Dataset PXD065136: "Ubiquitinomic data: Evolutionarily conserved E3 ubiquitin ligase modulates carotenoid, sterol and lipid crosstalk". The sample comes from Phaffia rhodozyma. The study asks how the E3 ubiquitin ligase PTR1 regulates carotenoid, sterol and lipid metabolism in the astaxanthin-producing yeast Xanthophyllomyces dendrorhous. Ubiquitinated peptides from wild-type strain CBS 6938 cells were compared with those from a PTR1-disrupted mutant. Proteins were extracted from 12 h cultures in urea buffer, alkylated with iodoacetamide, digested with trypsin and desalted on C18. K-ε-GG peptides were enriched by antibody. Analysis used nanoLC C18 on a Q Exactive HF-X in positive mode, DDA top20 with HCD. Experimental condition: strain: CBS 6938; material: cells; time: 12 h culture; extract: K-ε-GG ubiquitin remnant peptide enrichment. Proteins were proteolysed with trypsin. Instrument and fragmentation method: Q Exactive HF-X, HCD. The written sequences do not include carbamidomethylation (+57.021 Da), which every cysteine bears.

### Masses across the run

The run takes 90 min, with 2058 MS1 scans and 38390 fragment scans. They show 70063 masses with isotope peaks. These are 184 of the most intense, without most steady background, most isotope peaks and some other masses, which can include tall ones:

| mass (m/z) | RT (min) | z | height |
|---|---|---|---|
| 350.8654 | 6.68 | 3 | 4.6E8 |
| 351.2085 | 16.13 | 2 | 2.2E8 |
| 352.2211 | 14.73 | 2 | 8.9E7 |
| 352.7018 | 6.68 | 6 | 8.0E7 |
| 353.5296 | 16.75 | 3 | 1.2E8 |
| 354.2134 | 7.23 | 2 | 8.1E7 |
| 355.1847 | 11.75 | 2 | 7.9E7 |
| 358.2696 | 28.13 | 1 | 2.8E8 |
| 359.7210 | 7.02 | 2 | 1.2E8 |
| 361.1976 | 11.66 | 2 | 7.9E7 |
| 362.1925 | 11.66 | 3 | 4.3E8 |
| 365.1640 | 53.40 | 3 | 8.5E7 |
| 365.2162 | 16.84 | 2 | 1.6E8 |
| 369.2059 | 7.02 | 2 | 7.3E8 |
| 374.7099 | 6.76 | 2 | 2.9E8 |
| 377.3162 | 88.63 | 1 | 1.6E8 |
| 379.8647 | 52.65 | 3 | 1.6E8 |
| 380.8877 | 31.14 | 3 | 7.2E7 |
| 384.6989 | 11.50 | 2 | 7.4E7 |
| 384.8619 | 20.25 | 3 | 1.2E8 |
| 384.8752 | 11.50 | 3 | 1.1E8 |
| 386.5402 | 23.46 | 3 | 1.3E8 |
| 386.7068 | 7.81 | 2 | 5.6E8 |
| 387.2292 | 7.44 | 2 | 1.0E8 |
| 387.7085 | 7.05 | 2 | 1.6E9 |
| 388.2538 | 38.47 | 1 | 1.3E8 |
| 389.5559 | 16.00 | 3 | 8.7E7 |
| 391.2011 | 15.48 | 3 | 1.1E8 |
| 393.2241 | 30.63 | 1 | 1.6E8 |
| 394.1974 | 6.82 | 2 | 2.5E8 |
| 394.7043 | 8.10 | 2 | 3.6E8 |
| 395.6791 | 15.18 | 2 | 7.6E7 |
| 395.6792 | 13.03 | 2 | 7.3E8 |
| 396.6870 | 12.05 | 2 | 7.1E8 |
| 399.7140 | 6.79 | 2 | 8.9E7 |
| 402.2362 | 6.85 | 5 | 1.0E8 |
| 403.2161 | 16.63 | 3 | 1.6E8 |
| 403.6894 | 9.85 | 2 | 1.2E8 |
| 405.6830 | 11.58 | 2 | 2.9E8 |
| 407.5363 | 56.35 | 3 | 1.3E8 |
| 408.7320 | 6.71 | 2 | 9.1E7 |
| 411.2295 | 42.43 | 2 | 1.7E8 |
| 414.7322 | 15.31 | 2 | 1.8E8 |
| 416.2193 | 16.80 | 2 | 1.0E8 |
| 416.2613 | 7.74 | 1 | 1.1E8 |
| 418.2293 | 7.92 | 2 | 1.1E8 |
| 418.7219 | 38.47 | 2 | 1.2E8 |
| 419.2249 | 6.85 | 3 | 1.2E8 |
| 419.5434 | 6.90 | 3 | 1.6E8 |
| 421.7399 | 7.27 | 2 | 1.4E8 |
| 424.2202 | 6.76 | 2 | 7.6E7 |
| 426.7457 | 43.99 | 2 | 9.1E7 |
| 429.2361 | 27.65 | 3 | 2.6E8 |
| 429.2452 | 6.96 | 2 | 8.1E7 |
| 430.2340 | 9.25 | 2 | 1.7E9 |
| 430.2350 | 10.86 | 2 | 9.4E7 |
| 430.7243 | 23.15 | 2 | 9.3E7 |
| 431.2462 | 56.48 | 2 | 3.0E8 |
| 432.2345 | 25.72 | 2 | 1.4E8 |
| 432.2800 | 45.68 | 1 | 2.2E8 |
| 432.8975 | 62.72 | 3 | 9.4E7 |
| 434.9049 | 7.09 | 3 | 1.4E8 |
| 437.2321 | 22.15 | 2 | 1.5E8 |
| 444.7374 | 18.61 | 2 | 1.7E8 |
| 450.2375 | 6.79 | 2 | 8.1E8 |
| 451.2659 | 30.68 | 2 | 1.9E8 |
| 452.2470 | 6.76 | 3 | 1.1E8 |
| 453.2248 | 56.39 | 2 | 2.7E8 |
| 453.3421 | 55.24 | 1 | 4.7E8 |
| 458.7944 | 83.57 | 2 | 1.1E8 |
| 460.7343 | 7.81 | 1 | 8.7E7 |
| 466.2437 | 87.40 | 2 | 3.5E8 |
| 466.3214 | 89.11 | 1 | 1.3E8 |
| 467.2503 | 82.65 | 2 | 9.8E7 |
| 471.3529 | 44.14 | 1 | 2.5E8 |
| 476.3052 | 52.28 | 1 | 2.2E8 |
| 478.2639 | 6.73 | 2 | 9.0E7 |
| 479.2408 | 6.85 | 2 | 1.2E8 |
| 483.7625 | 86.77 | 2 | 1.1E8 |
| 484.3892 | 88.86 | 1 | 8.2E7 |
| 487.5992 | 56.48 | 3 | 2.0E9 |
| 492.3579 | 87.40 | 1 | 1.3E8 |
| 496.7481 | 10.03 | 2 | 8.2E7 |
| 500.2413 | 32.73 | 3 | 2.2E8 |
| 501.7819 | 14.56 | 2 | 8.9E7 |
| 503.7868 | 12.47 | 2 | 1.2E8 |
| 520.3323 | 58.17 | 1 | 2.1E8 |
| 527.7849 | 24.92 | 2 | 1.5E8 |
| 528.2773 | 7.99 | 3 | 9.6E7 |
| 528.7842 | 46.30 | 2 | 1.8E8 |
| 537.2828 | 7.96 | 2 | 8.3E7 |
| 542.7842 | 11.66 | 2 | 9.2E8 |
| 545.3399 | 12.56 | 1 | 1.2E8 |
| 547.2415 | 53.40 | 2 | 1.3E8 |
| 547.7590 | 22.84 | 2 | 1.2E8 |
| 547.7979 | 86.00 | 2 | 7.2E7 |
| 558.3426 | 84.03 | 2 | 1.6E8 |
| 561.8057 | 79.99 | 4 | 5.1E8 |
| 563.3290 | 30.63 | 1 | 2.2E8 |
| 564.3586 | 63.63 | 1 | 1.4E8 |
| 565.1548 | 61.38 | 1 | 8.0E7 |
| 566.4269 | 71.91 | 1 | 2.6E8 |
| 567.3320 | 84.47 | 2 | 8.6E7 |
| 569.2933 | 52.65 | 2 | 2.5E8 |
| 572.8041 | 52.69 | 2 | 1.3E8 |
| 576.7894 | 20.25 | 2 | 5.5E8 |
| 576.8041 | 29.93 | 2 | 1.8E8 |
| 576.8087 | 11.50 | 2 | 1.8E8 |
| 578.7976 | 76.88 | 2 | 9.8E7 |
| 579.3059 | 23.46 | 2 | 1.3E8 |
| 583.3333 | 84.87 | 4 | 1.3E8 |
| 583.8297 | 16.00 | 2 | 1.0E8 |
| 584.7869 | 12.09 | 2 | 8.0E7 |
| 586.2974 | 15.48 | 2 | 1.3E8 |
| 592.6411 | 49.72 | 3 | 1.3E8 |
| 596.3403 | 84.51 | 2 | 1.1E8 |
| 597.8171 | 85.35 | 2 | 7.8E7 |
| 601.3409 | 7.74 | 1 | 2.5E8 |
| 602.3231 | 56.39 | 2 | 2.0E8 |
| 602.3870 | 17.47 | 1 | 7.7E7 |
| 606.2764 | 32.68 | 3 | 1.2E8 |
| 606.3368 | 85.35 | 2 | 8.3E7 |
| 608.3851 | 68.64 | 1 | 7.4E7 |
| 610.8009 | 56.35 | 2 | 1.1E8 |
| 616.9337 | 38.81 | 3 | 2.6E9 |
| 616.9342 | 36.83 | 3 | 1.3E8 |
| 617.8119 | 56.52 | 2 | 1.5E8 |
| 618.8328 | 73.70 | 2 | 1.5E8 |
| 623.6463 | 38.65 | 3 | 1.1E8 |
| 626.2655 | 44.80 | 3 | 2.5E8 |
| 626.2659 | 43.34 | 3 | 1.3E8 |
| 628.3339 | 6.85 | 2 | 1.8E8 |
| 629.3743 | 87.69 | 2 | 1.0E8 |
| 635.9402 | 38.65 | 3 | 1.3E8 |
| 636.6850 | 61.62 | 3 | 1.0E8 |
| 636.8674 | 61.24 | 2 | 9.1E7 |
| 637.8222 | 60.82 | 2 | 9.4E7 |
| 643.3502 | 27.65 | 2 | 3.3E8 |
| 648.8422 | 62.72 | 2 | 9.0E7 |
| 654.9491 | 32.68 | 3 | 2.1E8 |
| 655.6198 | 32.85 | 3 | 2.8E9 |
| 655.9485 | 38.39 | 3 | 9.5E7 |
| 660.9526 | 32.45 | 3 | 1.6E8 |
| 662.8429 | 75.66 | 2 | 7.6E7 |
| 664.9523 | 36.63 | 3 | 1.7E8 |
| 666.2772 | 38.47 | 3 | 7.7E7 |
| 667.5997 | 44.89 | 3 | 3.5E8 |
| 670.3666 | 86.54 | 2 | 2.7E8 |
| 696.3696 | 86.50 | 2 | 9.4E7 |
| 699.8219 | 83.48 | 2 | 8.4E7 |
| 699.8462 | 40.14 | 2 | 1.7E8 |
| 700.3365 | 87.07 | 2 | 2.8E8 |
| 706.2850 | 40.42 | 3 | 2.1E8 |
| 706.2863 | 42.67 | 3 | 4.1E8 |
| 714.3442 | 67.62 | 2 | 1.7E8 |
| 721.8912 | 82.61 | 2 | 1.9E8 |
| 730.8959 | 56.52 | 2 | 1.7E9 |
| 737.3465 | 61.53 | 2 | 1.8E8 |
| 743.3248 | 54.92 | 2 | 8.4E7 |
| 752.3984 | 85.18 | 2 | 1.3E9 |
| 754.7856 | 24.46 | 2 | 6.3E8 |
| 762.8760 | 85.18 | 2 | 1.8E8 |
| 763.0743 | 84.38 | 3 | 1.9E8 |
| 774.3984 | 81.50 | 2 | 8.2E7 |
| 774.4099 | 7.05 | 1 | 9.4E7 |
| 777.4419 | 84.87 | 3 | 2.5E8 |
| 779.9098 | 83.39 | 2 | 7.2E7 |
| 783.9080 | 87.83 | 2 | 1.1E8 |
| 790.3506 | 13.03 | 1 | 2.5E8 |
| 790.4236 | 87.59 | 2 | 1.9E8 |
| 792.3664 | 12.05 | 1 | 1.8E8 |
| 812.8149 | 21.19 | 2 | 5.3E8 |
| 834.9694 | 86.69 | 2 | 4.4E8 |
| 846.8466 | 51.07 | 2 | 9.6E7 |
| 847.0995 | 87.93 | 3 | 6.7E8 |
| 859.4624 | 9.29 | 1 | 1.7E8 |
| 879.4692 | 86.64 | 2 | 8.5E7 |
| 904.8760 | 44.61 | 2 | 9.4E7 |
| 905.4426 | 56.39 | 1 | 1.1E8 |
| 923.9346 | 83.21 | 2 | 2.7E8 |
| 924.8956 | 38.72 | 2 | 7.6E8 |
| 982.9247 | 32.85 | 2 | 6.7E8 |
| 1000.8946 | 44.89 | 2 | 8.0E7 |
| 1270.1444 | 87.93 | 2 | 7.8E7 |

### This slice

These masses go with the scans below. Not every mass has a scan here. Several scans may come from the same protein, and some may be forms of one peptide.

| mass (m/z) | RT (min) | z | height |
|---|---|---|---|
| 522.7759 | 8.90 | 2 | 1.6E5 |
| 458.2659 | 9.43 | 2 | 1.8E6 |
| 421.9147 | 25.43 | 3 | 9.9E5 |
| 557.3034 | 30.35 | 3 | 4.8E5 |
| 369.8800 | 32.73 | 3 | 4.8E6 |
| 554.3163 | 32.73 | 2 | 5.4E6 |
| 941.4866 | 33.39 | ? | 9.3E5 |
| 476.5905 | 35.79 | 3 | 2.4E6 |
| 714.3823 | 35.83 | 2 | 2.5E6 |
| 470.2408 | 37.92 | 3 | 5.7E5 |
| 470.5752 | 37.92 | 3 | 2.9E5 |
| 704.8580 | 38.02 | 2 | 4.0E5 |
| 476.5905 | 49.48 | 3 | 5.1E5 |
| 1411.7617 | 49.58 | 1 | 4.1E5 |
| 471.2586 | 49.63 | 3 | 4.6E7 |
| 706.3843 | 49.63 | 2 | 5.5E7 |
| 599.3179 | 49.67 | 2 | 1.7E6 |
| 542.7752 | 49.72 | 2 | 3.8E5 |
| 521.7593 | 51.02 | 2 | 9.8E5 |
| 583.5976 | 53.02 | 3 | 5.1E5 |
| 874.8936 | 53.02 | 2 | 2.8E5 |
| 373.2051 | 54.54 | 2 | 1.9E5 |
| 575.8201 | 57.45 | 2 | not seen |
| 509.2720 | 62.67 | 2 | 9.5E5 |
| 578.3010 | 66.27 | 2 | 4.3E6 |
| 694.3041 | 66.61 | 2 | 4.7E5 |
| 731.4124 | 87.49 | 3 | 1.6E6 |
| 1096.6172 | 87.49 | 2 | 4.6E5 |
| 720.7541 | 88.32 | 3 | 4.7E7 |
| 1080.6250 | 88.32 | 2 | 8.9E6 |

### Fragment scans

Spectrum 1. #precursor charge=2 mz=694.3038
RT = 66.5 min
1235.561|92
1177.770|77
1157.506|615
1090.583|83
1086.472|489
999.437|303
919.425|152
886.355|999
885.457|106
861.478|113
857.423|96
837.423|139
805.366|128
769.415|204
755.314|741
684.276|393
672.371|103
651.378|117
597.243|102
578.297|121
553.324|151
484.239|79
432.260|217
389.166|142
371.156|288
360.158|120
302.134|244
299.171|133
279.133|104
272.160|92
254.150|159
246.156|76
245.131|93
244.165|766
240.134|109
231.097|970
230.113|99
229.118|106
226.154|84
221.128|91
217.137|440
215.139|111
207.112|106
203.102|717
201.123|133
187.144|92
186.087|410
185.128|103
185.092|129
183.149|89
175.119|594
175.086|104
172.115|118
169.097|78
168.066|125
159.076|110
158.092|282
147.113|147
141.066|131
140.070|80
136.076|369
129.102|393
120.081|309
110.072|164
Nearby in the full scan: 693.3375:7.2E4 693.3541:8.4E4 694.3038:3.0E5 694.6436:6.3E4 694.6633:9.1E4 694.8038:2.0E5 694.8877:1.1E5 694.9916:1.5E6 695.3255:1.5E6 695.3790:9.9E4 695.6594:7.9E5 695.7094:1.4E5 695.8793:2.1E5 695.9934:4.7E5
Annotation: 120.081: imm F | 141.066: internal AS-H2O | 158.092: y1-NH3 | 159.076: internal AS | 175.119: y1 | 201.123: internal SL | 203.102: a2 | 217.137: internal LM-CO | 231.097: b2 | 245.131: internal LM | 254.150: internal ASL-H2O | 272.160: internal ASL | 302.134: b3 | 371.156: b4-H2O | 389.166: b4 | 484.239: b5-H2O | 597.243: y4 | 684.276: y5 | 755.314: y6 | 886.355: y7 | 999.437: y8 | 1086.472: y9 | 1157.506: y10
Top candidate: TEASLMASCFDR
Posterior probability: 99%
From: Serine/threonine-protein phosphatase (A0A0F7SNA6, Phaffia rhodozyma)

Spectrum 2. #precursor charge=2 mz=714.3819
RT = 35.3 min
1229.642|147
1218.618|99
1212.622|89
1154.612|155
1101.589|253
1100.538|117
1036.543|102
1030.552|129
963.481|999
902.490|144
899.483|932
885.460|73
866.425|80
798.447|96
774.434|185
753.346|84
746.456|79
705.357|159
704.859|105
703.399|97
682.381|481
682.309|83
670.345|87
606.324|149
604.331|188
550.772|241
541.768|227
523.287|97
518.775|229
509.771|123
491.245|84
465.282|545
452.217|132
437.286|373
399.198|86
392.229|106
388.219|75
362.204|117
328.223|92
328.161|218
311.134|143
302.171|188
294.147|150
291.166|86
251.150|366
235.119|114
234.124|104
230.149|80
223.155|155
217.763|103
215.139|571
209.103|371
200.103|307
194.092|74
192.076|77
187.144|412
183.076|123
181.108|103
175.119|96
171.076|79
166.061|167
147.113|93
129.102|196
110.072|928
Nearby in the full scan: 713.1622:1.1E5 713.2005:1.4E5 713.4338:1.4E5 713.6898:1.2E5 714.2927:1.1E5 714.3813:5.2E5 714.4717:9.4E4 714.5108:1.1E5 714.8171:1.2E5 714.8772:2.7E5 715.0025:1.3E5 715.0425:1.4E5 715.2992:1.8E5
Annotation: 110.072: imm H | 129.102: y1-H2O | 147.113: y1 | 187.144: a2 | 215.139: b2 | 230.149: y2-CH4SO | 294.147: y2 | 328.223: b3 | 388.219: y4-CH4SO | 437.286: a4 | 452.217: y4 | 465.282: b4 | 518.775: y10-CH4SO++ | 523.287: b10-H2O++ | 541.768: y10-H2O++ | 550.772: y10++ | 682.309: y6 | 682.381: precursor-CH4SO++ | 746.456: b7 | 753.346: y7 | 866.425: y8 | 899.483: y9-CH4SO | 963.481: y9 | 1036.543: y10-CH4SO | 1100.538: y10
Top candidate: TIIHPLATESAM[Oxidation]K
Posterior probability: 99%
From: 60s ribosomal protein l25 (A0A0F7SFU4, Phaffia rhodozyma)

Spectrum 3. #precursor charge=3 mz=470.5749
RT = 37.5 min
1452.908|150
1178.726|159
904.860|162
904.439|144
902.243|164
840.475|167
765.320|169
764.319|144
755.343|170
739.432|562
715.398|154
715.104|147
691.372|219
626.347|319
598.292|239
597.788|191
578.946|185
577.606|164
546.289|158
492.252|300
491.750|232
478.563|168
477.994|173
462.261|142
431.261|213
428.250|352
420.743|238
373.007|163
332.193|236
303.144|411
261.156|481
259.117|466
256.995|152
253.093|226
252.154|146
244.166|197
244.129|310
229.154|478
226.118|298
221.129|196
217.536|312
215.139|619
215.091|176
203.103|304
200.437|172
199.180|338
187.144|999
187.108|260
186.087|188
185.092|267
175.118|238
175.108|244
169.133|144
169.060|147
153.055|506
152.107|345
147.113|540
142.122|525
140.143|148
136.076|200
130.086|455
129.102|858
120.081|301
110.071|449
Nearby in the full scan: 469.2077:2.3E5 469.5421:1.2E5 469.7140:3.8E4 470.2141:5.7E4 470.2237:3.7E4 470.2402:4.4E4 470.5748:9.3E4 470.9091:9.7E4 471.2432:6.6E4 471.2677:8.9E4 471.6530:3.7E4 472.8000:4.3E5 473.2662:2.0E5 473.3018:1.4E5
Annotation: 110.071: imm H | 129.102: y1-H2O | 130.086: y1-NH3 | 147.113: y1 | 187.144: a2 | 215.139: b2 | 244.129: y2-NH3 | 261.156: y2 | 332.193: y3 | 431.261: y4 | 491.750: y9++ | 492.252: y9++ isotope | 546.289: y5 | 597.788: y11++ | 598.292: y11++ isotope
Top candidate: LTPDHDALDVANK via the M+1 peak
Posterior probability: 99%
From: 60s ribosomal protein l25 (A0A0F7SFU4, Phaffia rhodozyma)

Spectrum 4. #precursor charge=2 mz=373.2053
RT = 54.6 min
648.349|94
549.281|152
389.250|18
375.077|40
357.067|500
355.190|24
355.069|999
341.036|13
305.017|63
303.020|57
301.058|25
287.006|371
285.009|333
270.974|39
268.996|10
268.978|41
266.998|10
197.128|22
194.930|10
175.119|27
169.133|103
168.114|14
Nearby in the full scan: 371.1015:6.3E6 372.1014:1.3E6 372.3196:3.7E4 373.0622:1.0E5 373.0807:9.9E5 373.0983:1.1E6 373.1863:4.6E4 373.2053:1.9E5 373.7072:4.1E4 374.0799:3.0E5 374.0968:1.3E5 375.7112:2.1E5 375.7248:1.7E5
Annotation: none
Top candidate: unassigned

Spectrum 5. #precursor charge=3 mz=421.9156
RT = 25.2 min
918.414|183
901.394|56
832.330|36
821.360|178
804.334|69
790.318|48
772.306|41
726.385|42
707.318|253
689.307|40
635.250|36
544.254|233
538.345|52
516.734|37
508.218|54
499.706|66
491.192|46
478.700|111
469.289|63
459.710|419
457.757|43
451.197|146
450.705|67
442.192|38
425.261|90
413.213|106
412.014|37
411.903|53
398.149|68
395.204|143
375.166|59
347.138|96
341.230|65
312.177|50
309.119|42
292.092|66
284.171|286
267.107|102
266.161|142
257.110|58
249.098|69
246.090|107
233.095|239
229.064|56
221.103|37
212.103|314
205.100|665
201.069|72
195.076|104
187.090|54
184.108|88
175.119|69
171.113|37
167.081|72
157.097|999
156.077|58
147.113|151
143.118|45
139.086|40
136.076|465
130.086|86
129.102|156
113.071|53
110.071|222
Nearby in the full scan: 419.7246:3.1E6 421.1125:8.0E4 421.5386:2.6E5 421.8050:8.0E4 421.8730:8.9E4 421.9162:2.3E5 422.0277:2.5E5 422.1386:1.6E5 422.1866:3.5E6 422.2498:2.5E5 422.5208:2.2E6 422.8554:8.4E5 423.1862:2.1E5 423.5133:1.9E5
Annotation: 110.071: imm H | 175.119: y1 | 312.177: y2 | 341.230: b3 | 425.261: y3 | 469.289: b4 | 538.345: y4 | 726.385: b6
Top candidate: RAIQQEIIHR
Posterior probability: 90%
From: Complex III subunit 7 (A0A0F7SV59, Phaffia rhodozyma)
Another precursor seems to contribute: TMNPNYMEHK, 3+, precursor 422.19. Ions: 147.113: y1 | 233.095: b2 | 284.171: y2 | 347.138: b3 | 413.213: y3 | 544.254: y4 | 707.318: y5 | 821.360: y6 | 918.414: y7

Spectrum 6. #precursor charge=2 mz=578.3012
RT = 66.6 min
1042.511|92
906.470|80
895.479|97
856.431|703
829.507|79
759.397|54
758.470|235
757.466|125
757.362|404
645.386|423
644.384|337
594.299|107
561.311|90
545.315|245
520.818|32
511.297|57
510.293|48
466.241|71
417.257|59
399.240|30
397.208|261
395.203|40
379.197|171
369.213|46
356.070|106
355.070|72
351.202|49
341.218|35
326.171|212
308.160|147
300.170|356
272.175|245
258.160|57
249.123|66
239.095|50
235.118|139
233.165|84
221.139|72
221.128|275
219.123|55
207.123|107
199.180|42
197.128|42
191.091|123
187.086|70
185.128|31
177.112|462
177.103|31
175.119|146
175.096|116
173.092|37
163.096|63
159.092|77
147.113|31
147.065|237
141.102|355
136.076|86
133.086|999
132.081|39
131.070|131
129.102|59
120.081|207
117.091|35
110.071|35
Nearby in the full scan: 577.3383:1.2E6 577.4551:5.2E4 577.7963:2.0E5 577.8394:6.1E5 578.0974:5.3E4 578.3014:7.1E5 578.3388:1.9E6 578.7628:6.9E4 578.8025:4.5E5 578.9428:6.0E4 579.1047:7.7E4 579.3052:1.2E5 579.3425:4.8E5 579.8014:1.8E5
Annotation: 136.076: imm Y | 159.092: imm W | 175.119: y1 | 272.175: a2 | 300.170: b2 | 395.203: y3 | 399.240: b3 | 466.241: y4 | 594.299: y5 | 757.362: y6 | 856.431: y7 | 1042.511: y8
Top candidate: IWVYQAGYR
Posterior probability: 99%
From: Complex III subunit 7 (A0A0F7SV59, Phaffia rhodozyma)

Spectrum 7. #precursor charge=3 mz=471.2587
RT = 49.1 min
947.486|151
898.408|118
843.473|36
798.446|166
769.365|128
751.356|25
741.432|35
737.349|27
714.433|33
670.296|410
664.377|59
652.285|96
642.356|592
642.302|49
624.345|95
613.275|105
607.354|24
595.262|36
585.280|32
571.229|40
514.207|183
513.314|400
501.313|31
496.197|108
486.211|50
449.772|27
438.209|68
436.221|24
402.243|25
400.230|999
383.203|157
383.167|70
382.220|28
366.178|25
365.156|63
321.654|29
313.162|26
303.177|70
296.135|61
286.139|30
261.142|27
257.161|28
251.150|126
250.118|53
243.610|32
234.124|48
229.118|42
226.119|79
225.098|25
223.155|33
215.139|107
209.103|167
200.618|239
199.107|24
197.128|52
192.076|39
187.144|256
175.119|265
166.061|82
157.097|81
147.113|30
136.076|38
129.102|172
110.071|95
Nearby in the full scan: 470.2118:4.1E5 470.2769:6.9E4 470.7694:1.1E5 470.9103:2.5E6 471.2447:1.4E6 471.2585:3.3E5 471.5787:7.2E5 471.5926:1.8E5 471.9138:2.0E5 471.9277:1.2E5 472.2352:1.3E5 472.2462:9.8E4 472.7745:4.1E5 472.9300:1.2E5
Relative to scan 2, this peptide measures about 15.99 Da lighter. Shared peaks include that scan's b2 and y1. Shifted by that mass: scan 2's y4 to 436.221, y7 to 737.349, y9 to 947.486.
Annotation: 110.071: imm H | 129.102: y1-H2O | 147.113: y1 | 187.144: a2 | 197.128: b2-H2O | 215.139: b2 | 436.221: y4 | 737.349: y7 | 947.486: y9
Top candidate: TIIHPLATESAMK
Posterior probability: 90%
From: 60s ribosomal protein l25 (A0A0F7SFU4, Phaffia rhodozyma)
Another precursor seems to contribute: AHSSMVGVELPQR, 3+, precursor 470.91. Ions: 175.119: y1 | 209.103: b2 | 296.135: b3 | 303.177: y2 | 383.167: b4 | 400.230: y3 | 513.314: y4 | 514.207: b5 | 613.275: b6 | 642.356: y5 | 670.296: b7 | 769.365: b8 | 798.446: y7 | 898.408: b9

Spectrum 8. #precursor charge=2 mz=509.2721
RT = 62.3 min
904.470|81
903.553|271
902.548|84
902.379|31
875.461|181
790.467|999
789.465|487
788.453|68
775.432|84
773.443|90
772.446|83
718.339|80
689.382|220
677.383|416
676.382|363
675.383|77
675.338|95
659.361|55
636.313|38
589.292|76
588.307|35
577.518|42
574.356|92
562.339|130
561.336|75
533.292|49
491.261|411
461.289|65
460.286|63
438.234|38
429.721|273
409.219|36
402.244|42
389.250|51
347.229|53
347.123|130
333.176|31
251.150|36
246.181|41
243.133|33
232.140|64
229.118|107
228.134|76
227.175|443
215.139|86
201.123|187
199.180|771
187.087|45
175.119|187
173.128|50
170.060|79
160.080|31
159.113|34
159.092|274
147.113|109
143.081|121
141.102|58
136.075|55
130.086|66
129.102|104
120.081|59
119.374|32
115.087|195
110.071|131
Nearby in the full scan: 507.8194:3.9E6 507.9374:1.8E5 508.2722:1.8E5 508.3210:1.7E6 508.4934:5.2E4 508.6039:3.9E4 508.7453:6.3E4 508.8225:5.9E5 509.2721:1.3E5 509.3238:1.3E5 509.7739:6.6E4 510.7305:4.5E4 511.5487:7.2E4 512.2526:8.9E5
Annotation: 115.087: a2 | 129.102: y1-H2O | 130.086: y1-NH3 | 143.081: b2 | 147.113: y1 | 159.092: imm W | 246.181: y2 | 347.229: y3 | 429.721: y7-NH3++ | 438.234: y7++ | 574.356: y5 | 689.382: y6 | 875.461: y7
Top candidate: AAWDNLTVK
Posterior probability: 99%
From: Complex III subunit 7 (A0A0F7SV59, Phaffia rhodozyma)
Another precursor seems to contribute: ILLNTATLR, 2+, precursor 507.82. Ions: 175.119: y1 | 227.175: b2 | 389.250: y3 | 460.286: y4 | 561.336: y5 | 675.383: y6

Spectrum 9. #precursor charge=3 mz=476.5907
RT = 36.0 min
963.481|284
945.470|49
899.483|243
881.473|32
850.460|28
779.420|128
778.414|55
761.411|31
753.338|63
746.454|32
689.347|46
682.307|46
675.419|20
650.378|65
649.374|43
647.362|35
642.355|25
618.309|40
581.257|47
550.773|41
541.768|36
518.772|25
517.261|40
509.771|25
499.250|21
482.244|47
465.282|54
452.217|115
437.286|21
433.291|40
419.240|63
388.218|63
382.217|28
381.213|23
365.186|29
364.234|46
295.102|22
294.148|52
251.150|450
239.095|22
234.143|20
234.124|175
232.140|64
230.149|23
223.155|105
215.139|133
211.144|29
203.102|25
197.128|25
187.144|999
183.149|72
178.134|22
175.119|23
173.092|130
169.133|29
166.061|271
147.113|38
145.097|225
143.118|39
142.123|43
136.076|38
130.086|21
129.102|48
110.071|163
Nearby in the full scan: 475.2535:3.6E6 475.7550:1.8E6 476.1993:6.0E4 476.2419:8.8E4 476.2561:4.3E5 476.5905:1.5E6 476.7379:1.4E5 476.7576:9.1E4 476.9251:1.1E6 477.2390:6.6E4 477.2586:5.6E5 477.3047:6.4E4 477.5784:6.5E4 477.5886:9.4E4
The same neutral mass as scan 2, in a different charge state. Shared peaks include scan 2's b7, y1, y2, y4, y6, y7, y9 and y10++.
Annotation: 110.071: imm H | 129.102: y1-H2O | 130.086: y1-NH3 | 145.097: internal AT-CO | 147.113: y1 | 173.092: internal AT | 183.149: internal PL-CO | 187.144: a2 | 197.128: b2-H2O | 211.144: internal PL | 215.139: b2 | 223.155: internal IH-CO | 230.149: y2-CH4SO | 251.150: internal IH | 294.148: y2 | 364.234: internal IIH | 365.186: y3 | 388.218: y4-CH4SO | 419.240: internal HPLA | 437.286: a4 | 452.217: y4 | 465.282: b4 | 482.244: y9++ | 517.261: y5-CH4SO | 518.772: y10-CH4SO++ | 541.768: y10-H2O++ | 550.773: y10++ | 581.257: y5 | 618.309: y6-CH4SO | 675.419: b6 | 682.307: y6 | 689.347: y7-CH4SO | 746.454: b7 | 753.338: y7 | 899.483: y9-CH4SO | 945.470: y9-H2O | 963.481: y9
Top candidate: TIIHPLATESAM[Oxidation]K
Posterior probability: 99%
From: 60s ribosomal protein l25 (A0A0F7SFU4, Phaffia rhodozyma)

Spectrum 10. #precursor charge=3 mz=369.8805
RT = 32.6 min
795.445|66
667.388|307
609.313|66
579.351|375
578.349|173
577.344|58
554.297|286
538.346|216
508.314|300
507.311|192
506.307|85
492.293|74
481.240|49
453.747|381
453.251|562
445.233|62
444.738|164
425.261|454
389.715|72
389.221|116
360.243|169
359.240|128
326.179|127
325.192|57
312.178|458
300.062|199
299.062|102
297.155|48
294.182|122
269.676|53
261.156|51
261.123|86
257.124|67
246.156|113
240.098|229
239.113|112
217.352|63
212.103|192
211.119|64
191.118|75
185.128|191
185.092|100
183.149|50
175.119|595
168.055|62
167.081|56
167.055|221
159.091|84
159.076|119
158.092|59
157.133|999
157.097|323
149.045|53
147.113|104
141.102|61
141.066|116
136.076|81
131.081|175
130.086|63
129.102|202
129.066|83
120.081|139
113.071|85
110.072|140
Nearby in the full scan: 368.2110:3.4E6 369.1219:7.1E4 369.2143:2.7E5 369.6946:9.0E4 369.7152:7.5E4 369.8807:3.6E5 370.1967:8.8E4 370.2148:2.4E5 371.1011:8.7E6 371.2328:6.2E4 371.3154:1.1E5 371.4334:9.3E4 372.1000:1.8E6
Compared with scan 5, the neutral mass is about 156.11 Da lighter. Shared peaks include that scan's y1, y2, y3 and y4. Shifted by that mass: that scan's b3 to 185.128 (b2 here).
Annotation: 110.072: imm H | 157.133: a2 | 158.092: y1-NH3 | 175.119: y1 | 185.128: b2 | 257.124: internal QQ | 269.676: y4++ | 312.178: y2 | 325.192: y5-H2O++ | 389.221: y6-H2O++ | 389.715: y6-NH3++ | 425.261: y3 | 453.251: y7-H2O++ | 453.747: y7-NH3++ | 538.346: y4 | 667.388: y5 | 795.445: y6
Top candidate: AIQQEIIHR
Posterior probability: 99%
From: Complex III subunit 7 (A0A0F7SV59, Phaffia rhodozyma)

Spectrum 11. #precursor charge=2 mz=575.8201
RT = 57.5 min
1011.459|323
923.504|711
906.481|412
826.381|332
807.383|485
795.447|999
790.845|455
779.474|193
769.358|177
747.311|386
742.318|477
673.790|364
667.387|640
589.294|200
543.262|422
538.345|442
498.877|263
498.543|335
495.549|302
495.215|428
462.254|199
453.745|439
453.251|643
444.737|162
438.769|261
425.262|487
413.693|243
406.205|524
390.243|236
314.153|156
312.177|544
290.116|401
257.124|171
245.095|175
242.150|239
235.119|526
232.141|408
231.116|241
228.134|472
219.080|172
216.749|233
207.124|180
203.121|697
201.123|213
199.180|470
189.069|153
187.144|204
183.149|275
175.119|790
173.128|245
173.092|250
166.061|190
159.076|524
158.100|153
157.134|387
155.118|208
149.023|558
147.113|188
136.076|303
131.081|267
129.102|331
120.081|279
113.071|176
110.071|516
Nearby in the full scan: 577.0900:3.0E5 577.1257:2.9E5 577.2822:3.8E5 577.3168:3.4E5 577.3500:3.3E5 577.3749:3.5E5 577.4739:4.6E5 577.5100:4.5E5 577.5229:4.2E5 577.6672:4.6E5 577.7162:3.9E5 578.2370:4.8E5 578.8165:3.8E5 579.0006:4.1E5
Relative to scan 10, this peptide measures about 43.01 Da heavier. The peaks in common include scan 10's y1, y2, y3, y4, y5 and y6. Moved by the same mass: scan 10's b2 to 228.134.
Annotation: 110.071: imm H | 175.119: y1 | 228.134: b2 | 312.177: y2 | 425.262: y3 | 453.251: y7-H2O++ | 453.745: y7-NH3++ | 462.254: y7++ | 538.345: y4 | 667.387: y5 | 795.447: y6 | 906.481: y7-NH3 | 923.504: y7
Top candidate: [Carbamyl]-AIQQEIIHR
Posterior probability: 75%
From: Complex III subunit 7 (A0A0F7SV59, Phaffia rhodozyma), if the peptide is right

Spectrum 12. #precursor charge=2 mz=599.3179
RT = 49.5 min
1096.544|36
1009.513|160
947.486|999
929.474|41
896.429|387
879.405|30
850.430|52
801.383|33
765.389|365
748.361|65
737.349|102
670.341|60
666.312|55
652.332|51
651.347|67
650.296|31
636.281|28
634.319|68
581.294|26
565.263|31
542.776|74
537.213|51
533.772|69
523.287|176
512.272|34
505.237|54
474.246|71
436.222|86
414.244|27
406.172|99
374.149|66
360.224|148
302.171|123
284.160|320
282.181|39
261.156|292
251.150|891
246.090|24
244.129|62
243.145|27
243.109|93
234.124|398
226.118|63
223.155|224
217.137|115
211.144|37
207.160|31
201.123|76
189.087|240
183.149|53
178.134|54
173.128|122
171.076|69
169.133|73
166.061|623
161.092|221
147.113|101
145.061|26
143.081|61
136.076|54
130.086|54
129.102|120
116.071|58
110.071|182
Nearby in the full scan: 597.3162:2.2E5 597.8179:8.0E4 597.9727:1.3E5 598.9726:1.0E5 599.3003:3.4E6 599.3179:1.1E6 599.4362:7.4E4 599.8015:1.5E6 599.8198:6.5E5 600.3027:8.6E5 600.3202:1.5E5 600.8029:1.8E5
Against scan 7, the neutral mass is about 214.13 Da lighter. Recurring here: scan 7's y1, y4, y7 and y9.
Annotation: 110.071: imm H | 129.102: y1-H2O | 130.086: y1-NH3 | 147.113: y1 | 223.155: a2 | 251.150: b2 | 282.181: internal PLA | 436.222: y4 | 474.246: y9++ | 512.272: internal PLATE | 533.772: y10-H2O++ | 542.776: y10++ | 565.263: y5 | 666.312: y6 | 737.349: y7 | 850.430: y8 | 929.474: y9-H2O | 947.486: y9
Top candidate: IHPLATESAMK
Posterior probability: 99%
From: 60s ribosomal protein l25 (A0A0F7SFU4, Phaffia rhodozyma)

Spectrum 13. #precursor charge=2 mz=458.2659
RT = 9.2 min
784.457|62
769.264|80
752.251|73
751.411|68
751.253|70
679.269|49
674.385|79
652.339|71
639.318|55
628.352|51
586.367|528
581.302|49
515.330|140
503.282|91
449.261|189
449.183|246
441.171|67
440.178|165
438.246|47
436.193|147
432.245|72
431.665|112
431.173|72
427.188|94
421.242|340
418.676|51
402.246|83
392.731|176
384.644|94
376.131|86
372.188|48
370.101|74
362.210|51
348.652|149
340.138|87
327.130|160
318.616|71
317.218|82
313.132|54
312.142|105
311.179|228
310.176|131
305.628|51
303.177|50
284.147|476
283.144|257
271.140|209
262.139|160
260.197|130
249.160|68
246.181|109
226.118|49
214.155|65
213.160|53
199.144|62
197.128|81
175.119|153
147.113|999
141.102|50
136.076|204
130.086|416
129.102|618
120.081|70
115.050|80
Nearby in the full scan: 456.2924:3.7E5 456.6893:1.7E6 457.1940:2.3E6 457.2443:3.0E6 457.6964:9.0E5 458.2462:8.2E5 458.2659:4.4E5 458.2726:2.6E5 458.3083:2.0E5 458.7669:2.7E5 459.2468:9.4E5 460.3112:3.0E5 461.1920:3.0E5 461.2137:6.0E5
Annotation: 129.102: y1-H2O | 130.086: y1-NH3 | 147.113: y1 | 214.155: a2 | 246.181: y2 | 317.218: y3 | 432.245: y4 | 449.261: precursor-H2O++ | 581.302: b4-H2O | 652.339: b5-H2O | 674.385: y5 | 751.411: b6-H2O
Top candidate: QIK[GG]DAVK
Posterior probability: 99%
From: 60s ribosomal protein l25 (A0A0F7SFU4, Phaffia rhodozyma)

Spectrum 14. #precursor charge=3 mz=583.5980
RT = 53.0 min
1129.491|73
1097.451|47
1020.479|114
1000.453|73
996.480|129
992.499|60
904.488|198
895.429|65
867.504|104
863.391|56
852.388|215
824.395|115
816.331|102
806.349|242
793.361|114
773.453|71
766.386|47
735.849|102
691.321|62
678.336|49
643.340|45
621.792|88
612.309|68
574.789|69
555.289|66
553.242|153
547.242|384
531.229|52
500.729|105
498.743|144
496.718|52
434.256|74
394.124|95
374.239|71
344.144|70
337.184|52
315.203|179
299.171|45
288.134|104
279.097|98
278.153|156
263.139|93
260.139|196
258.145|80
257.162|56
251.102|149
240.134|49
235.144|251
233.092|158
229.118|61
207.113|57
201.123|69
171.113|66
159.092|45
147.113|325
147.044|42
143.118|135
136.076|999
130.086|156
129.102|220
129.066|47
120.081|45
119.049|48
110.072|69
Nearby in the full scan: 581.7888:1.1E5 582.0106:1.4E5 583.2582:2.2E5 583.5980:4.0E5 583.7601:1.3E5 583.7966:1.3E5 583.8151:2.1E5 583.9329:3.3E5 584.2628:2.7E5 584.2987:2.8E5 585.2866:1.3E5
Annotation: 110.072: imm H | 129.102: y1-H2O | 130.086: y1-NH3 | 136.076: imm Y | 147.113: y1 | 251.102: a2 | 257.162: y2-H2O | 258.145: y2-NH3 | 279.097: b2 | 344.144: internal DDI | 374.239: y3 | 394.124: b3 | 500.729: y8++ | 621.792: y10++ | 678.336: y11++ | 735.849: y12++ | 793.361: y13++ | 863.391: y7 | 1000.453: y8
Top candidate: YDDIIEHENMDVQK
Posterior probability: 99%
From: Complex III subunit 7 (A0A0F7SV59, Phaffia rhodozyma)

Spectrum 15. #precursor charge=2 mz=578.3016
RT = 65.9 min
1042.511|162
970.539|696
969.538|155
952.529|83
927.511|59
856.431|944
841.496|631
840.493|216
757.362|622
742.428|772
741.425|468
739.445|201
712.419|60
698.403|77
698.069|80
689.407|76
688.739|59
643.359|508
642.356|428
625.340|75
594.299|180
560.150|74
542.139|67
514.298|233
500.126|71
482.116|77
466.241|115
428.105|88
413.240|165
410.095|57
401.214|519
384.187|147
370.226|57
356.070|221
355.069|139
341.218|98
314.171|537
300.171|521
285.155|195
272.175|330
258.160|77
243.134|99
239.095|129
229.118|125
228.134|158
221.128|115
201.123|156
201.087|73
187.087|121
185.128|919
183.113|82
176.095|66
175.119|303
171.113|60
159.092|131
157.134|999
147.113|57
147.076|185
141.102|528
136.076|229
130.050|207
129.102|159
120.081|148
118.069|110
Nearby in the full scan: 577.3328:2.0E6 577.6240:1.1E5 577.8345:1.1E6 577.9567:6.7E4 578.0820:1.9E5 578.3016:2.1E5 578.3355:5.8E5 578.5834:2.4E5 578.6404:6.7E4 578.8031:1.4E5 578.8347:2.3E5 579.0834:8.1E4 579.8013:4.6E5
The same precursor as scan 6. Shared peaks include that scan's b2, y1, y4, y5, y6, y7 and y8.
Annotation: 136.076: imm Y | 159.092: imm W | 175.119: y1 | 272.175: a2 | 300.171: b2 | 466.241: y4 | 594.299: y5 | 757.362: y6 | 856.431: y7 | 1042.511: y8
Top candidate: IWVYQAGYR
Posterior probability: 99%
From: Complex III subunit 7 (A0A0F7SV59, Phaffia rhodozyma)

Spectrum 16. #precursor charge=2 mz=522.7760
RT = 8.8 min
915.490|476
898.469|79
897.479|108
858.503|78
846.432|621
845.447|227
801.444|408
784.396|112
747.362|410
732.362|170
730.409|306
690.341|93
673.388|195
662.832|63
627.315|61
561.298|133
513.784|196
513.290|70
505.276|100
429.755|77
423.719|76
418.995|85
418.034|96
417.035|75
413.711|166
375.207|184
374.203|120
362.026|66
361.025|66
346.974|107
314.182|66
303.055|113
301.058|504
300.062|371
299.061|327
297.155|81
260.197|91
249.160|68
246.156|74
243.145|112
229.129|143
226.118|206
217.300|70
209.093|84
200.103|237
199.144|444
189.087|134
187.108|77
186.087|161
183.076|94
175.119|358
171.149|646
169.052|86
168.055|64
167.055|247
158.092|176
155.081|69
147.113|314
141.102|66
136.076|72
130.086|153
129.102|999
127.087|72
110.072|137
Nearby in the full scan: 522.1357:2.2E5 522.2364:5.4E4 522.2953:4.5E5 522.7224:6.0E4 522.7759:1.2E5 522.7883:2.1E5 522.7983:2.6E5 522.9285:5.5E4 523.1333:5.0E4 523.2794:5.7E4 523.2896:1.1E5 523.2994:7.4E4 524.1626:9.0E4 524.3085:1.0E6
Annotation: 158.092: y1-NH3 | 175.119: y1 | 183.076: b2-NH3 | 200.103: b2 | 229.129: y2-NH3 | 246.156: y2 | 732.362: y5 | 845.447: y6
Top candidate: AQIDK[GG]EAR
Posterior probability: 65%
From: Serine/threonine-protein phosphatase (A0A0F7SNA6, Phaffia rhodozyma), if the peptide is right
Another precursor seems to contribute: KNAGPAGSTLK, 2+, precursor 522.30. Ions: 147.113: y1 | 243.145: b2 | 260.197: y2 | 314.182: b3 | 673.388: y7 | 730.409: y8 | 784.396: b9 | 801.444: y9 | 897.479: b10 | 915.490: y10

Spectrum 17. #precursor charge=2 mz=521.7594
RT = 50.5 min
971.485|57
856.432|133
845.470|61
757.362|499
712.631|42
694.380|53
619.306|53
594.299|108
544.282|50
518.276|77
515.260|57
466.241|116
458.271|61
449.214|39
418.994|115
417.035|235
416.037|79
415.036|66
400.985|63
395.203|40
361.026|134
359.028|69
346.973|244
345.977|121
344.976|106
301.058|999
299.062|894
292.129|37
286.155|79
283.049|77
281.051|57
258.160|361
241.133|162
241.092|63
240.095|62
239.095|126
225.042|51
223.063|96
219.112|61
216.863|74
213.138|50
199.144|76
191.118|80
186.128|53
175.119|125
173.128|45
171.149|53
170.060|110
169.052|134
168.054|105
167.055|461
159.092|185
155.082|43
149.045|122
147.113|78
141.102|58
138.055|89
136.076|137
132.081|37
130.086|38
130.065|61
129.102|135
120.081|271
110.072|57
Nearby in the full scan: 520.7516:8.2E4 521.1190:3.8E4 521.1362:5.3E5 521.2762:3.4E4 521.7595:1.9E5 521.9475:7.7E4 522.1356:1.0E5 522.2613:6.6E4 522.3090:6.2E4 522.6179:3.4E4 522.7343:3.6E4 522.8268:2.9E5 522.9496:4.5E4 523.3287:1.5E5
Against scan 6, this peptide measures about 113.08 Da lighter. The peaks in common include that scan's y1, y3, y4, y5, y6 and y7. Shifted by that mass: that scan's b3 to 286.155 (b2 here).
Annotation: 136.076: imm Y | 159.092: imm W | 175.119: y1 | 258.160: a2 | 286.155: b2 | 292.129: internal AGY | 395.203: y3 | 449.214: b3 | 466.241: y4 | 594.299: y5 | 757.362: y6 | 856.432: y7
Top candidate: WVYQAGYR
Posterior probability: 99%
From: Complex III subunit 7 (A0A0F7SV59, Phaffia rhodozyma)

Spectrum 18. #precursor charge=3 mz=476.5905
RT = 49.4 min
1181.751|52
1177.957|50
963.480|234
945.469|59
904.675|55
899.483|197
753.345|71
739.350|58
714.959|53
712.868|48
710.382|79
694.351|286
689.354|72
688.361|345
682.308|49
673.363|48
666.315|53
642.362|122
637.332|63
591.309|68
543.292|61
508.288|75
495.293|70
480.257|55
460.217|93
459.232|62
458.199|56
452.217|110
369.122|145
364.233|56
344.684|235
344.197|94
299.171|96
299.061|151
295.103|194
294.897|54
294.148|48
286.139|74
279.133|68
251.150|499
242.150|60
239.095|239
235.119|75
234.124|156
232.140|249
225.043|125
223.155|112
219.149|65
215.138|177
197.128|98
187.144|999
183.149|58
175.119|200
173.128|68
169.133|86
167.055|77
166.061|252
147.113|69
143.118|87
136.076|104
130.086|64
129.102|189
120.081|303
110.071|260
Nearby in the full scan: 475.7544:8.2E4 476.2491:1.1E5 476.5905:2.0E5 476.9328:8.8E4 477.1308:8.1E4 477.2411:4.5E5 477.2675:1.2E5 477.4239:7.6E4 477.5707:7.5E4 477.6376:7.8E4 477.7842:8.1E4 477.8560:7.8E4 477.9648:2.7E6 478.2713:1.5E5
Same neutral mass as scan 2, at another charge, but 14 min later. The peaks in common include that scan's b2, y1, y2, y4, y6, y7 and y9.
Annotation: 110.071: imm H | 129.102: y1-H2O | 130.086: y1-NH3 | 147.113: y1 | 187.144: a2 | 197.128: b2-H2O | 215.138: b2 | 294.148: y2 | 364.233: internal IIH | 452.217: y4 | 682.308: y6 | 753.345: y7 | 899.483: y9-CH4SO | 945.469: y9-H2O | 963.480: y9
Top candidate: TIIHPLATESAM[Oxidation]K
Posterior probability: 99%
From: 60s ribosomal protein l25 (A0A0F7SFU4, Phaffia rhodozyma)

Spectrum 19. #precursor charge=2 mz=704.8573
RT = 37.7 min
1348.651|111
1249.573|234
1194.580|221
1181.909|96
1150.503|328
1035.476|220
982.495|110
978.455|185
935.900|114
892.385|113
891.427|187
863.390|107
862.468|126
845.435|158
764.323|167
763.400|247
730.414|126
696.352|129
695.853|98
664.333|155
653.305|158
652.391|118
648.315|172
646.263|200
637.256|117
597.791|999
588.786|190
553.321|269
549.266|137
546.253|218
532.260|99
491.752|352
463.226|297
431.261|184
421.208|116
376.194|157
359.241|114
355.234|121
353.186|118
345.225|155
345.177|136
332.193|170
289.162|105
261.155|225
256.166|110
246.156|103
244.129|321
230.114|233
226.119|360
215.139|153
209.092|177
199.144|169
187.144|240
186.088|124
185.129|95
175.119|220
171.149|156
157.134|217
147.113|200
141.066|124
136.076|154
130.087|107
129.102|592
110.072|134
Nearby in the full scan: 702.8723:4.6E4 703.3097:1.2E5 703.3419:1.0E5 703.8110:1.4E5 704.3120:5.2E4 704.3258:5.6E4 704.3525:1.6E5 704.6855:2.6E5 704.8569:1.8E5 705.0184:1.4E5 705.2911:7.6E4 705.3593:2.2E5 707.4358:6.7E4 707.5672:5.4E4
Annotation: 110.072: imm H | 129.102: y1-H2O | 130.087: y1-NH3 | 147.113: y1 | 187.144: a2 | 215.139: b2 | 244.129: y2-NH3 | 261.155: y2 | 332.193: y3 | 431.261: y4 | 491.752: y9++ | 549.266: y10++ | 588.786: y11-H2O++ | 597.791: y11++ | 648.315: y12++ | 695.853: precursor-H2O++ | 696.352: precursor-H2O++ isotope | 730.414: y7 | 845.435: y8 | 978.455: b9 | 982.495: y9 | 1194.580: y11
Top candidate: LTPDHDALDVANK
Posterior probability: 99%
From: 60s ribosomal protein l25 (A0A0F7SFU4, Phaffia rhodozyma)

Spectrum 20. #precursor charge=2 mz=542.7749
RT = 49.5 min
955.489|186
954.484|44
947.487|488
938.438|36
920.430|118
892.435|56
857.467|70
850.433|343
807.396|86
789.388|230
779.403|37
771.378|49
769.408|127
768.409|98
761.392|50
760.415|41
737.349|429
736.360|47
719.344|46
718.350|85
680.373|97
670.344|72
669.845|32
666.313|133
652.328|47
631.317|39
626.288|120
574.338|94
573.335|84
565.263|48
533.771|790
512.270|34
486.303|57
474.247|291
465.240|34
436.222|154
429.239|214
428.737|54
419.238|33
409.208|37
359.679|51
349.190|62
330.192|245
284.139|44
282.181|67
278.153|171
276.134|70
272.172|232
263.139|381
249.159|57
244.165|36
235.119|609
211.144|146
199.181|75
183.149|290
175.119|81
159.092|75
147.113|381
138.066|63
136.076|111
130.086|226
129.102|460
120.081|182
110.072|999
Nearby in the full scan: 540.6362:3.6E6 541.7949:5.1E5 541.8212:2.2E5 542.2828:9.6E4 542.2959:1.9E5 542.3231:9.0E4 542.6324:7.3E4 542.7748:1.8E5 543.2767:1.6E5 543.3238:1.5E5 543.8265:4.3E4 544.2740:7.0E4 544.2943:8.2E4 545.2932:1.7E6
Compared with scan 12, the neutral mass is about 113.09 Da lighter. Shared peaks include that scan's y1, y4, y5, y6, y7, y8, y9 and y9++.
Annotation: 110.072: imm H | 129.102: y1-H2O | 130.086: y1-NH3 | 147.113: y1 | 183.149: internal PL-CO | 211.144: internal PL | 235.119: b2 | 278.153: y2 | 282.181: internal PLA | 330.192: b3-H2O | 349.190: y3 | 359.679: b7-H2O++ | 419.238: b4 | 436.222: y4 | 465.240: y9-H2O++ | 474.247: y9++ | 512.270: internal PLATE | 533.771: precursor-H2O++ | 565.263: y5 | 631.317: b6-H2O | 666.313: y6 | 718.350: b7-H2O | 719.344: y7-H2O | 736.360: b7 | 737.349: y7 | 779.403: a8 | 789.388: b8-H2O | 807.396: b8 | 850.433: y8 | 920.430: b9-H2O | 938.438: b9 | 947.487: y9
Top candidate: HPLATESAMK
Posterior probability: 99%
From: 60s ribosomal protein l25 (A0A0F7SFU4, Phaffia rhodozyma)

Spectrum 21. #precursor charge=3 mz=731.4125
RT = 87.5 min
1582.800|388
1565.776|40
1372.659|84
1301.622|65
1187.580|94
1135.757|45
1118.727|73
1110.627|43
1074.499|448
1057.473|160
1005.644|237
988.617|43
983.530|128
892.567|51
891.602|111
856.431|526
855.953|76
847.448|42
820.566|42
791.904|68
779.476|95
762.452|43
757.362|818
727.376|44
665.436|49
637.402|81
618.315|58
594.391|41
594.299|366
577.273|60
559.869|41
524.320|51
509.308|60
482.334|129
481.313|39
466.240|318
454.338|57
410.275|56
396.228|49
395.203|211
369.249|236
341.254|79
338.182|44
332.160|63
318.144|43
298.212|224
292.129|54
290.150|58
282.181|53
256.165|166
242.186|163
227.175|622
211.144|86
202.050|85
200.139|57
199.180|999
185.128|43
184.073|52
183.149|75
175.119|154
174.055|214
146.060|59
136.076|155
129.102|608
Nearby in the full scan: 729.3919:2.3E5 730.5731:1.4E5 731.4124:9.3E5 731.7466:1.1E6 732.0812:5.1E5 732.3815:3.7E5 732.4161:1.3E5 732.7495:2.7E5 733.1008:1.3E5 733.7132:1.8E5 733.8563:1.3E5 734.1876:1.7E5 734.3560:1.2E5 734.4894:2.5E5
Against scan 15, the neutral mass is about 1036.63 Da heavier. Shared peaks include scan 15's y1, y4, y5, y6 and y7.
Annotation: 136.076: imm Y | 175.119: y1 | 183.149: internal PI-CO | 185.128: internal LA | 199.180: a2 | 211.144: internal PI | 227.175: b2 | 242.186: internal LK | 256.165: internal LAA | 282.181: internal PIA | 290.150: internal W[Dioxidation]V-CO | 292.129: internal YQ | 298.212: b3 | 318.144: internal W[Dioxidation]V | 332.160: internal IW[Dioxidation] | 338.182: y2 | 341.254: a4 | 369.249: b4 | 395.203: y3 | 410.275: internal ALKP | 454.338: a5 | 466.240: y4 | 482.334: b5 | 509.308: internal PIANI | 559.869: b11++ | 577.273: y5-NH3 | 594.299: y5 | 727.376: internal PIANIW[Dioxidation] | 757.362: y6 | 791.904: y13++ | 820.566: b8 | 855.953: y14++ | 856.431: y7 | 891.602: b9 | 983.530: y17++ | 988.617: b10-NH3 | 1005.644: b10 | 1057.473: y8-NH3 | 1074.499: y8 | 1118.727: b11 | 1187.580: y9 | 1301.622: y10 | 1372.659: y11 | 1565.776: y13-NH3 | 1582.800: y13
Top candidate: LLAALKPIANIW[Dioxidation]VYQAGYR
Posterior probability: 90%
From: Complex III subunit 7 (A0A0F7SV59, Phaffia rhodozyma)

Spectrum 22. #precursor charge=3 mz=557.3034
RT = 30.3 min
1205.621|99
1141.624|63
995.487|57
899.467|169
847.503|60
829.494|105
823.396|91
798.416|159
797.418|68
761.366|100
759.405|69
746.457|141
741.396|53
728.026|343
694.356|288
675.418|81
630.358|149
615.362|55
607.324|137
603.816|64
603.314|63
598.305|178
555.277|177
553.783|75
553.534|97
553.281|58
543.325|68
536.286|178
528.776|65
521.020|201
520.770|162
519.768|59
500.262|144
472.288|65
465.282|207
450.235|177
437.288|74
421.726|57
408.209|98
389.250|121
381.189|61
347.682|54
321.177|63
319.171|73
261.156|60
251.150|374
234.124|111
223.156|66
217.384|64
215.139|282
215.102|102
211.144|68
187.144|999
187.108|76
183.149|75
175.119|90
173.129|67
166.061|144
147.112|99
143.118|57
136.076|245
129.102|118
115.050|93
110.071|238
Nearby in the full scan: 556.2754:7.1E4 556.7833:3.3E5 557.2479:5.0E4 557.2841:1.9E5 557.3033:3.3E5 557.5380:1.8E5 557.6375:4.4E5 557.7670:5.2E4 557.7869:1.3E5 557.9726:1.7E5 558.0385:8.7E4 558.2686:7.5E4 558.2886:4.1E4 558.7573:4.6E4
Compared with scan 9, this peptide measures about 242.14 Da heavier. Recurring here: scan 9's b2, b4, b6, b7 and y1. Moved by the same mass: that scan's y2 to 536.286 (y3 here), y3 to 607.324 (y4 here), y4 to 694.356 (y5 here), y5 to 823.396 (y6 here), y7 to 995.487 (y8 here).
Annotation: 110.071: imm H | 129.102: y1-H2O | 147.112: y1 | 187.144: a2 | 215.139: b2 | 347.682: y5++ | 389.250: y2 | 437.288: a4 | 465.282: b4 | 472.288: y3-CH4SO | 536.286: y3 | 543.325: y4-CH4SO | 603.314: y10++ | 603.816: y10++ isotope | 607.324: y4 | 630.358: y5-CH4SO | 675.418: b6 | 694.356: y5 | 746.457: b7 | 759.405: y6-CH4SO | 823.396: y6 | 829.494: b8-H2O | 847.503: b8 | 995.487: y8 | 1141.624: y10-CH4SO | 1205.621: y10
Top candidate: TIIHPLATESAM[Oxidation]K[GG]K
Posterior probability: 98%
From: 60s ribosomal protein l25 (A0A0F7SFU4, Phaffia rhodozyma)

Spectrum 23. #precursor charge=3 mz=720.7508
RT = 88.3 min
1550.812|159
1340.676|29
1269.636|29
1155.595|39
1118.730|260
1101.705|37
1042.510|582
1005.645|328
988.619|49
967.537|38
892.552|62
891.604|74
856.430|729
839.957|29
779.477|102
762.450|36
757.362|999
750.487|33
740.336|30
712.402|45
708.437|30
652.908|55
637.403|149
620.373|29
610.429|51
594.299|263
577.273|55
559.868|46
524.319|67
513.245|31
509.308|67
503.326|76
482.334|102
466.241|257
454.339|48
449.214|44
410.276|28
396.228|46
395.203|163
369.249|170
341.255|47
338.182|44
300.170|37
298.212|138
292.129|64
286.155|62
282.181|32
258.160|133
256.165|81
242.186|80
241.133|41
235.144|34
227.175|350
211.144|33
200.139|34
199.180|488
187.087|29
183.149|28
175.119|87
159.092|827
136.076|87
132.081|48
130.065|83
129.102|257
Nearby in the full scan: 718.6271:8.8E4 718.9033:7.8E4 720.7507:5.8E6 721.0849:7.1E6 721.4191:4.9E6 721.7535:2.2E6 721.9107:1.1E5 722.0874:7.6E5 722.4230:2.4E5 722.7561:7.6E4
Relative to scan 21, the neutral mass is about 31.99 Da lighter. The peaks in common include scan 21's b11++, y1, y2, y3, y4, y5, y6 and y7. Moved by the same mass: scan 21's y8 to 1042.510, y9 to 1155.595, y10 to 1269.636, y11 to 1340.676, y13 to 1550.812.
Annotation: 136.076: imm Y | 159.092: imm W | 175.119: y1 | 183.149: internal PI-CO | 199.180: a2 | 211.144: internal PI | 227.175: b2 | 242.186: internal LK | 256.165: internal LAA | 258.160: internal WV-CO | 282.181: internal PIA | 286.155: internal WV | 292.129: internal YQ | 298.212: b3 | 300.170: internal IW | 338.182: y2 | 341.255: a4 | 369.249: b4 | 395.203: y3 | 410.276: internal ALKP | 449.214: y4-NH3 | 454.339: a5 | 466.241: y4 | 482.334: b5 | 503.326: b10++ | 509.308: internal PIANI | 513.245: y8-NH3++ | 559.868: b11++ | 577.273: y5-NH3 | 594.299: y5 | 610.429: b6 | 652.908: b12++ | 740.336: y6-NH3 | 757.362: y6 | 839.957: y14++ | 856.430: y7 | 891.604: b9 | 967.537: y17++ | 988.619: b10-NH3 | 1005.645: b10 | 1042.510: y8 | 1101.705: b11-NH3 | 1118.730: b11 | 1155.595: y9 | 1269.636: y10 | 1340.676: y11 | 1550.812: y13
Top candidate: LLAALKPIANIWVYQAGYR
Posterior probability: 99%
From: Complex III subunit 7 (A0A0F7SV59, Phaffia rhodozyma)

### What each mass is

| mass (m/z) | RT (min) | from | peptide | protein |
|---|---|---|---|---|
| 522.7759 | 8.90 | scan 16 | AQIDK[GG]EAR (uncertain) | Serine/threonine-protein phosphatase (A0A0F7SNA6), if the peptide is right |
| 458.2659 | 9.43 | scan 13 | QIK[GG]DAVK | 60s ribosomal protein l25 (A0A0F7SFU4) |
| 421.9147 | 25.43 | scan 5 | RAIQQEIIHR | Complex III subunit 7 (A0A0F7SV59) |
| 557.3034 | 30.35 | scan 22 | TIIHPLATESAM[Oxidation]K[GG]K | 60s ribosomal protein l25 (A0A0F7SFU4) |
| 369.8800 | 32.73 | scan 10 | AIQQEIIHR | Complex III subunit 7 (A0A0F7SV59) |
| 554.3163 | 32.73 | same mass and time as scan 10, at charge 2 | AIQQEIIHR | Complex III subunit 7 (A0A0F7SV59) |
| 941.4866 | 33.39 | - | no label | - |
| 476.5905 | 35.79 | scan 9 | TIIHPLATESAM[Oxidation]K | 60s ribosomal protein l25 (A0A0F7SFU4) |
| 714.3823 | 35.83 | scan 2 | TIIHPLATESAM[Oxidation]K | 60s ribosomal protein l25 (A0A0F7SFU4) |
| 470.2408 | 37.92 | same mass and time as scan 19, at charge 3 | LTPDHDALDVANK | 60s ribosomal protein l25 (A0A0F7SFU4) |
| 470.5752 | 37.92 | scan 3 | LTPDHDALDVANK via the M+1 peak | 60s ribosomal protein l25 (A0A0F7SFU4) |
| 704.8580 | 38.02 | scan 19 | LTPDHDALDVANK | 60s ribosomal protein l25 (A0A0F7SFU4) |
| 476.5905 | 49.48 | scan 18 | TIIHPLATESAM[Oxidation]K | 60s ribosomal protein l25 (A0A0F7SFU4) |
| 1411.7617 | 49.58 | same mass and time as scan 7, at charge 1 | TIIHPLATESAMK | 60s ribosomal protein l25 (A0A0F7SFU4) |
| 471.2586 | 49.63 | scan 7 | TIIHPLATESAMK | 60s ribosomal protein l25 (A0A0F7SFU4) |
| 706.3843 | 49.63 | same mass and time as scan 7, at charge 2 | TIIHPLATESAMK | 60s ribosomal protein l25 (A0A0F7SFU4) |
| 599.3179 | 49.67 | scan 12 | IHPLATESAMK | 60s ribosomal protein l25 (A0A0F7SFU4) |
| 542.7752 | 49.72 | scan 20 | HPLATESAMK | 60s ribosomal protein l25 (A0A0F7SFU4) |
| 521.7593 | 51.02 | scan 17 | WVYQAGYR | Complex III subunit 7 (A0A0F7SV59) |
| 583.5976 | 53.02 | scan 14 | YDDIIEHENMDVQK | Complex III subunit 7 (A0A0F7SV59) |
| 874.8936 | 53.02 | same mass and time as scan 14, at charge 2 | YDDIIEHENMDVQK | Complex III subunit 7 (A0A0F7SV59) |
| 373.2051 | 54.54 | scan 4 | no label | - |
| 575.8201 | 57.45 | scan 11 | [Carbamyl]-AIQQEIIHR (uncertain) | Complex III subunit 7 (A0A0F7SV59), if the peptide is right |
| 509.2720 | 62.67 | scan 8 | AAWDNLTVK | Complex III subunit 7 (A0A0F7SV59) |
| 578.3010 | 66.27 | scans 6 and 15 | IWVYQAGYR | Complex III subunit 7 (A0A0F7SV59) |
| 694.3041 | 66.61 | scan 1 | TEASLMASCFDR | Serine/threonine-protein phosphatase (A0A0F7SNA6) |
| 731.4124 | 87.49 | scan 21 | LLAALKPIANIW[Dioxidation]VYQAGYR | Complex III subunit 7 (A0A0F7SV59) |
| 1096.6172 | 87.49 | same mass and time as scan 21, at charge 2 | LLAALKPIANIW[Dioxidation]VYQAGYR | Complex III subunit 7 (A0A0F7SV59) |
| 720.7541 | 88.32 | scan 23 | LLAALKPIANIWVYQAGYR | Complex III subunit 7 (A0A0F7SV59) |
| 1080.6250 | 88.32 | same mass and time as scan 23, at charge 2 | LLAALKPIANIWVYQAGYR | Complex III subunit 7 (A0A0F7SV59) |

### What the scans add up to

- Scans 2, 3, 7, 9, 12, 13, 18, 19, 20 and 22: 6 peptides of 60s ribosomal protein l25 (A0A0F7SFU4, Phaffia rhodozyma). These scans cover residues 75-88, 107-113 and 139-151 of its 155 residues.
- Scans 5, 6, 8, 10, 14, 15, 17, 21 and 23: 7 peptides of Complex III subunit 7 (A0A0F7SV59, Phaffia rhodozyma). These scans cover residues 22-40, 46-59, 78-87 and 119-127 of its 130 residues. Scan 11 may belong here too.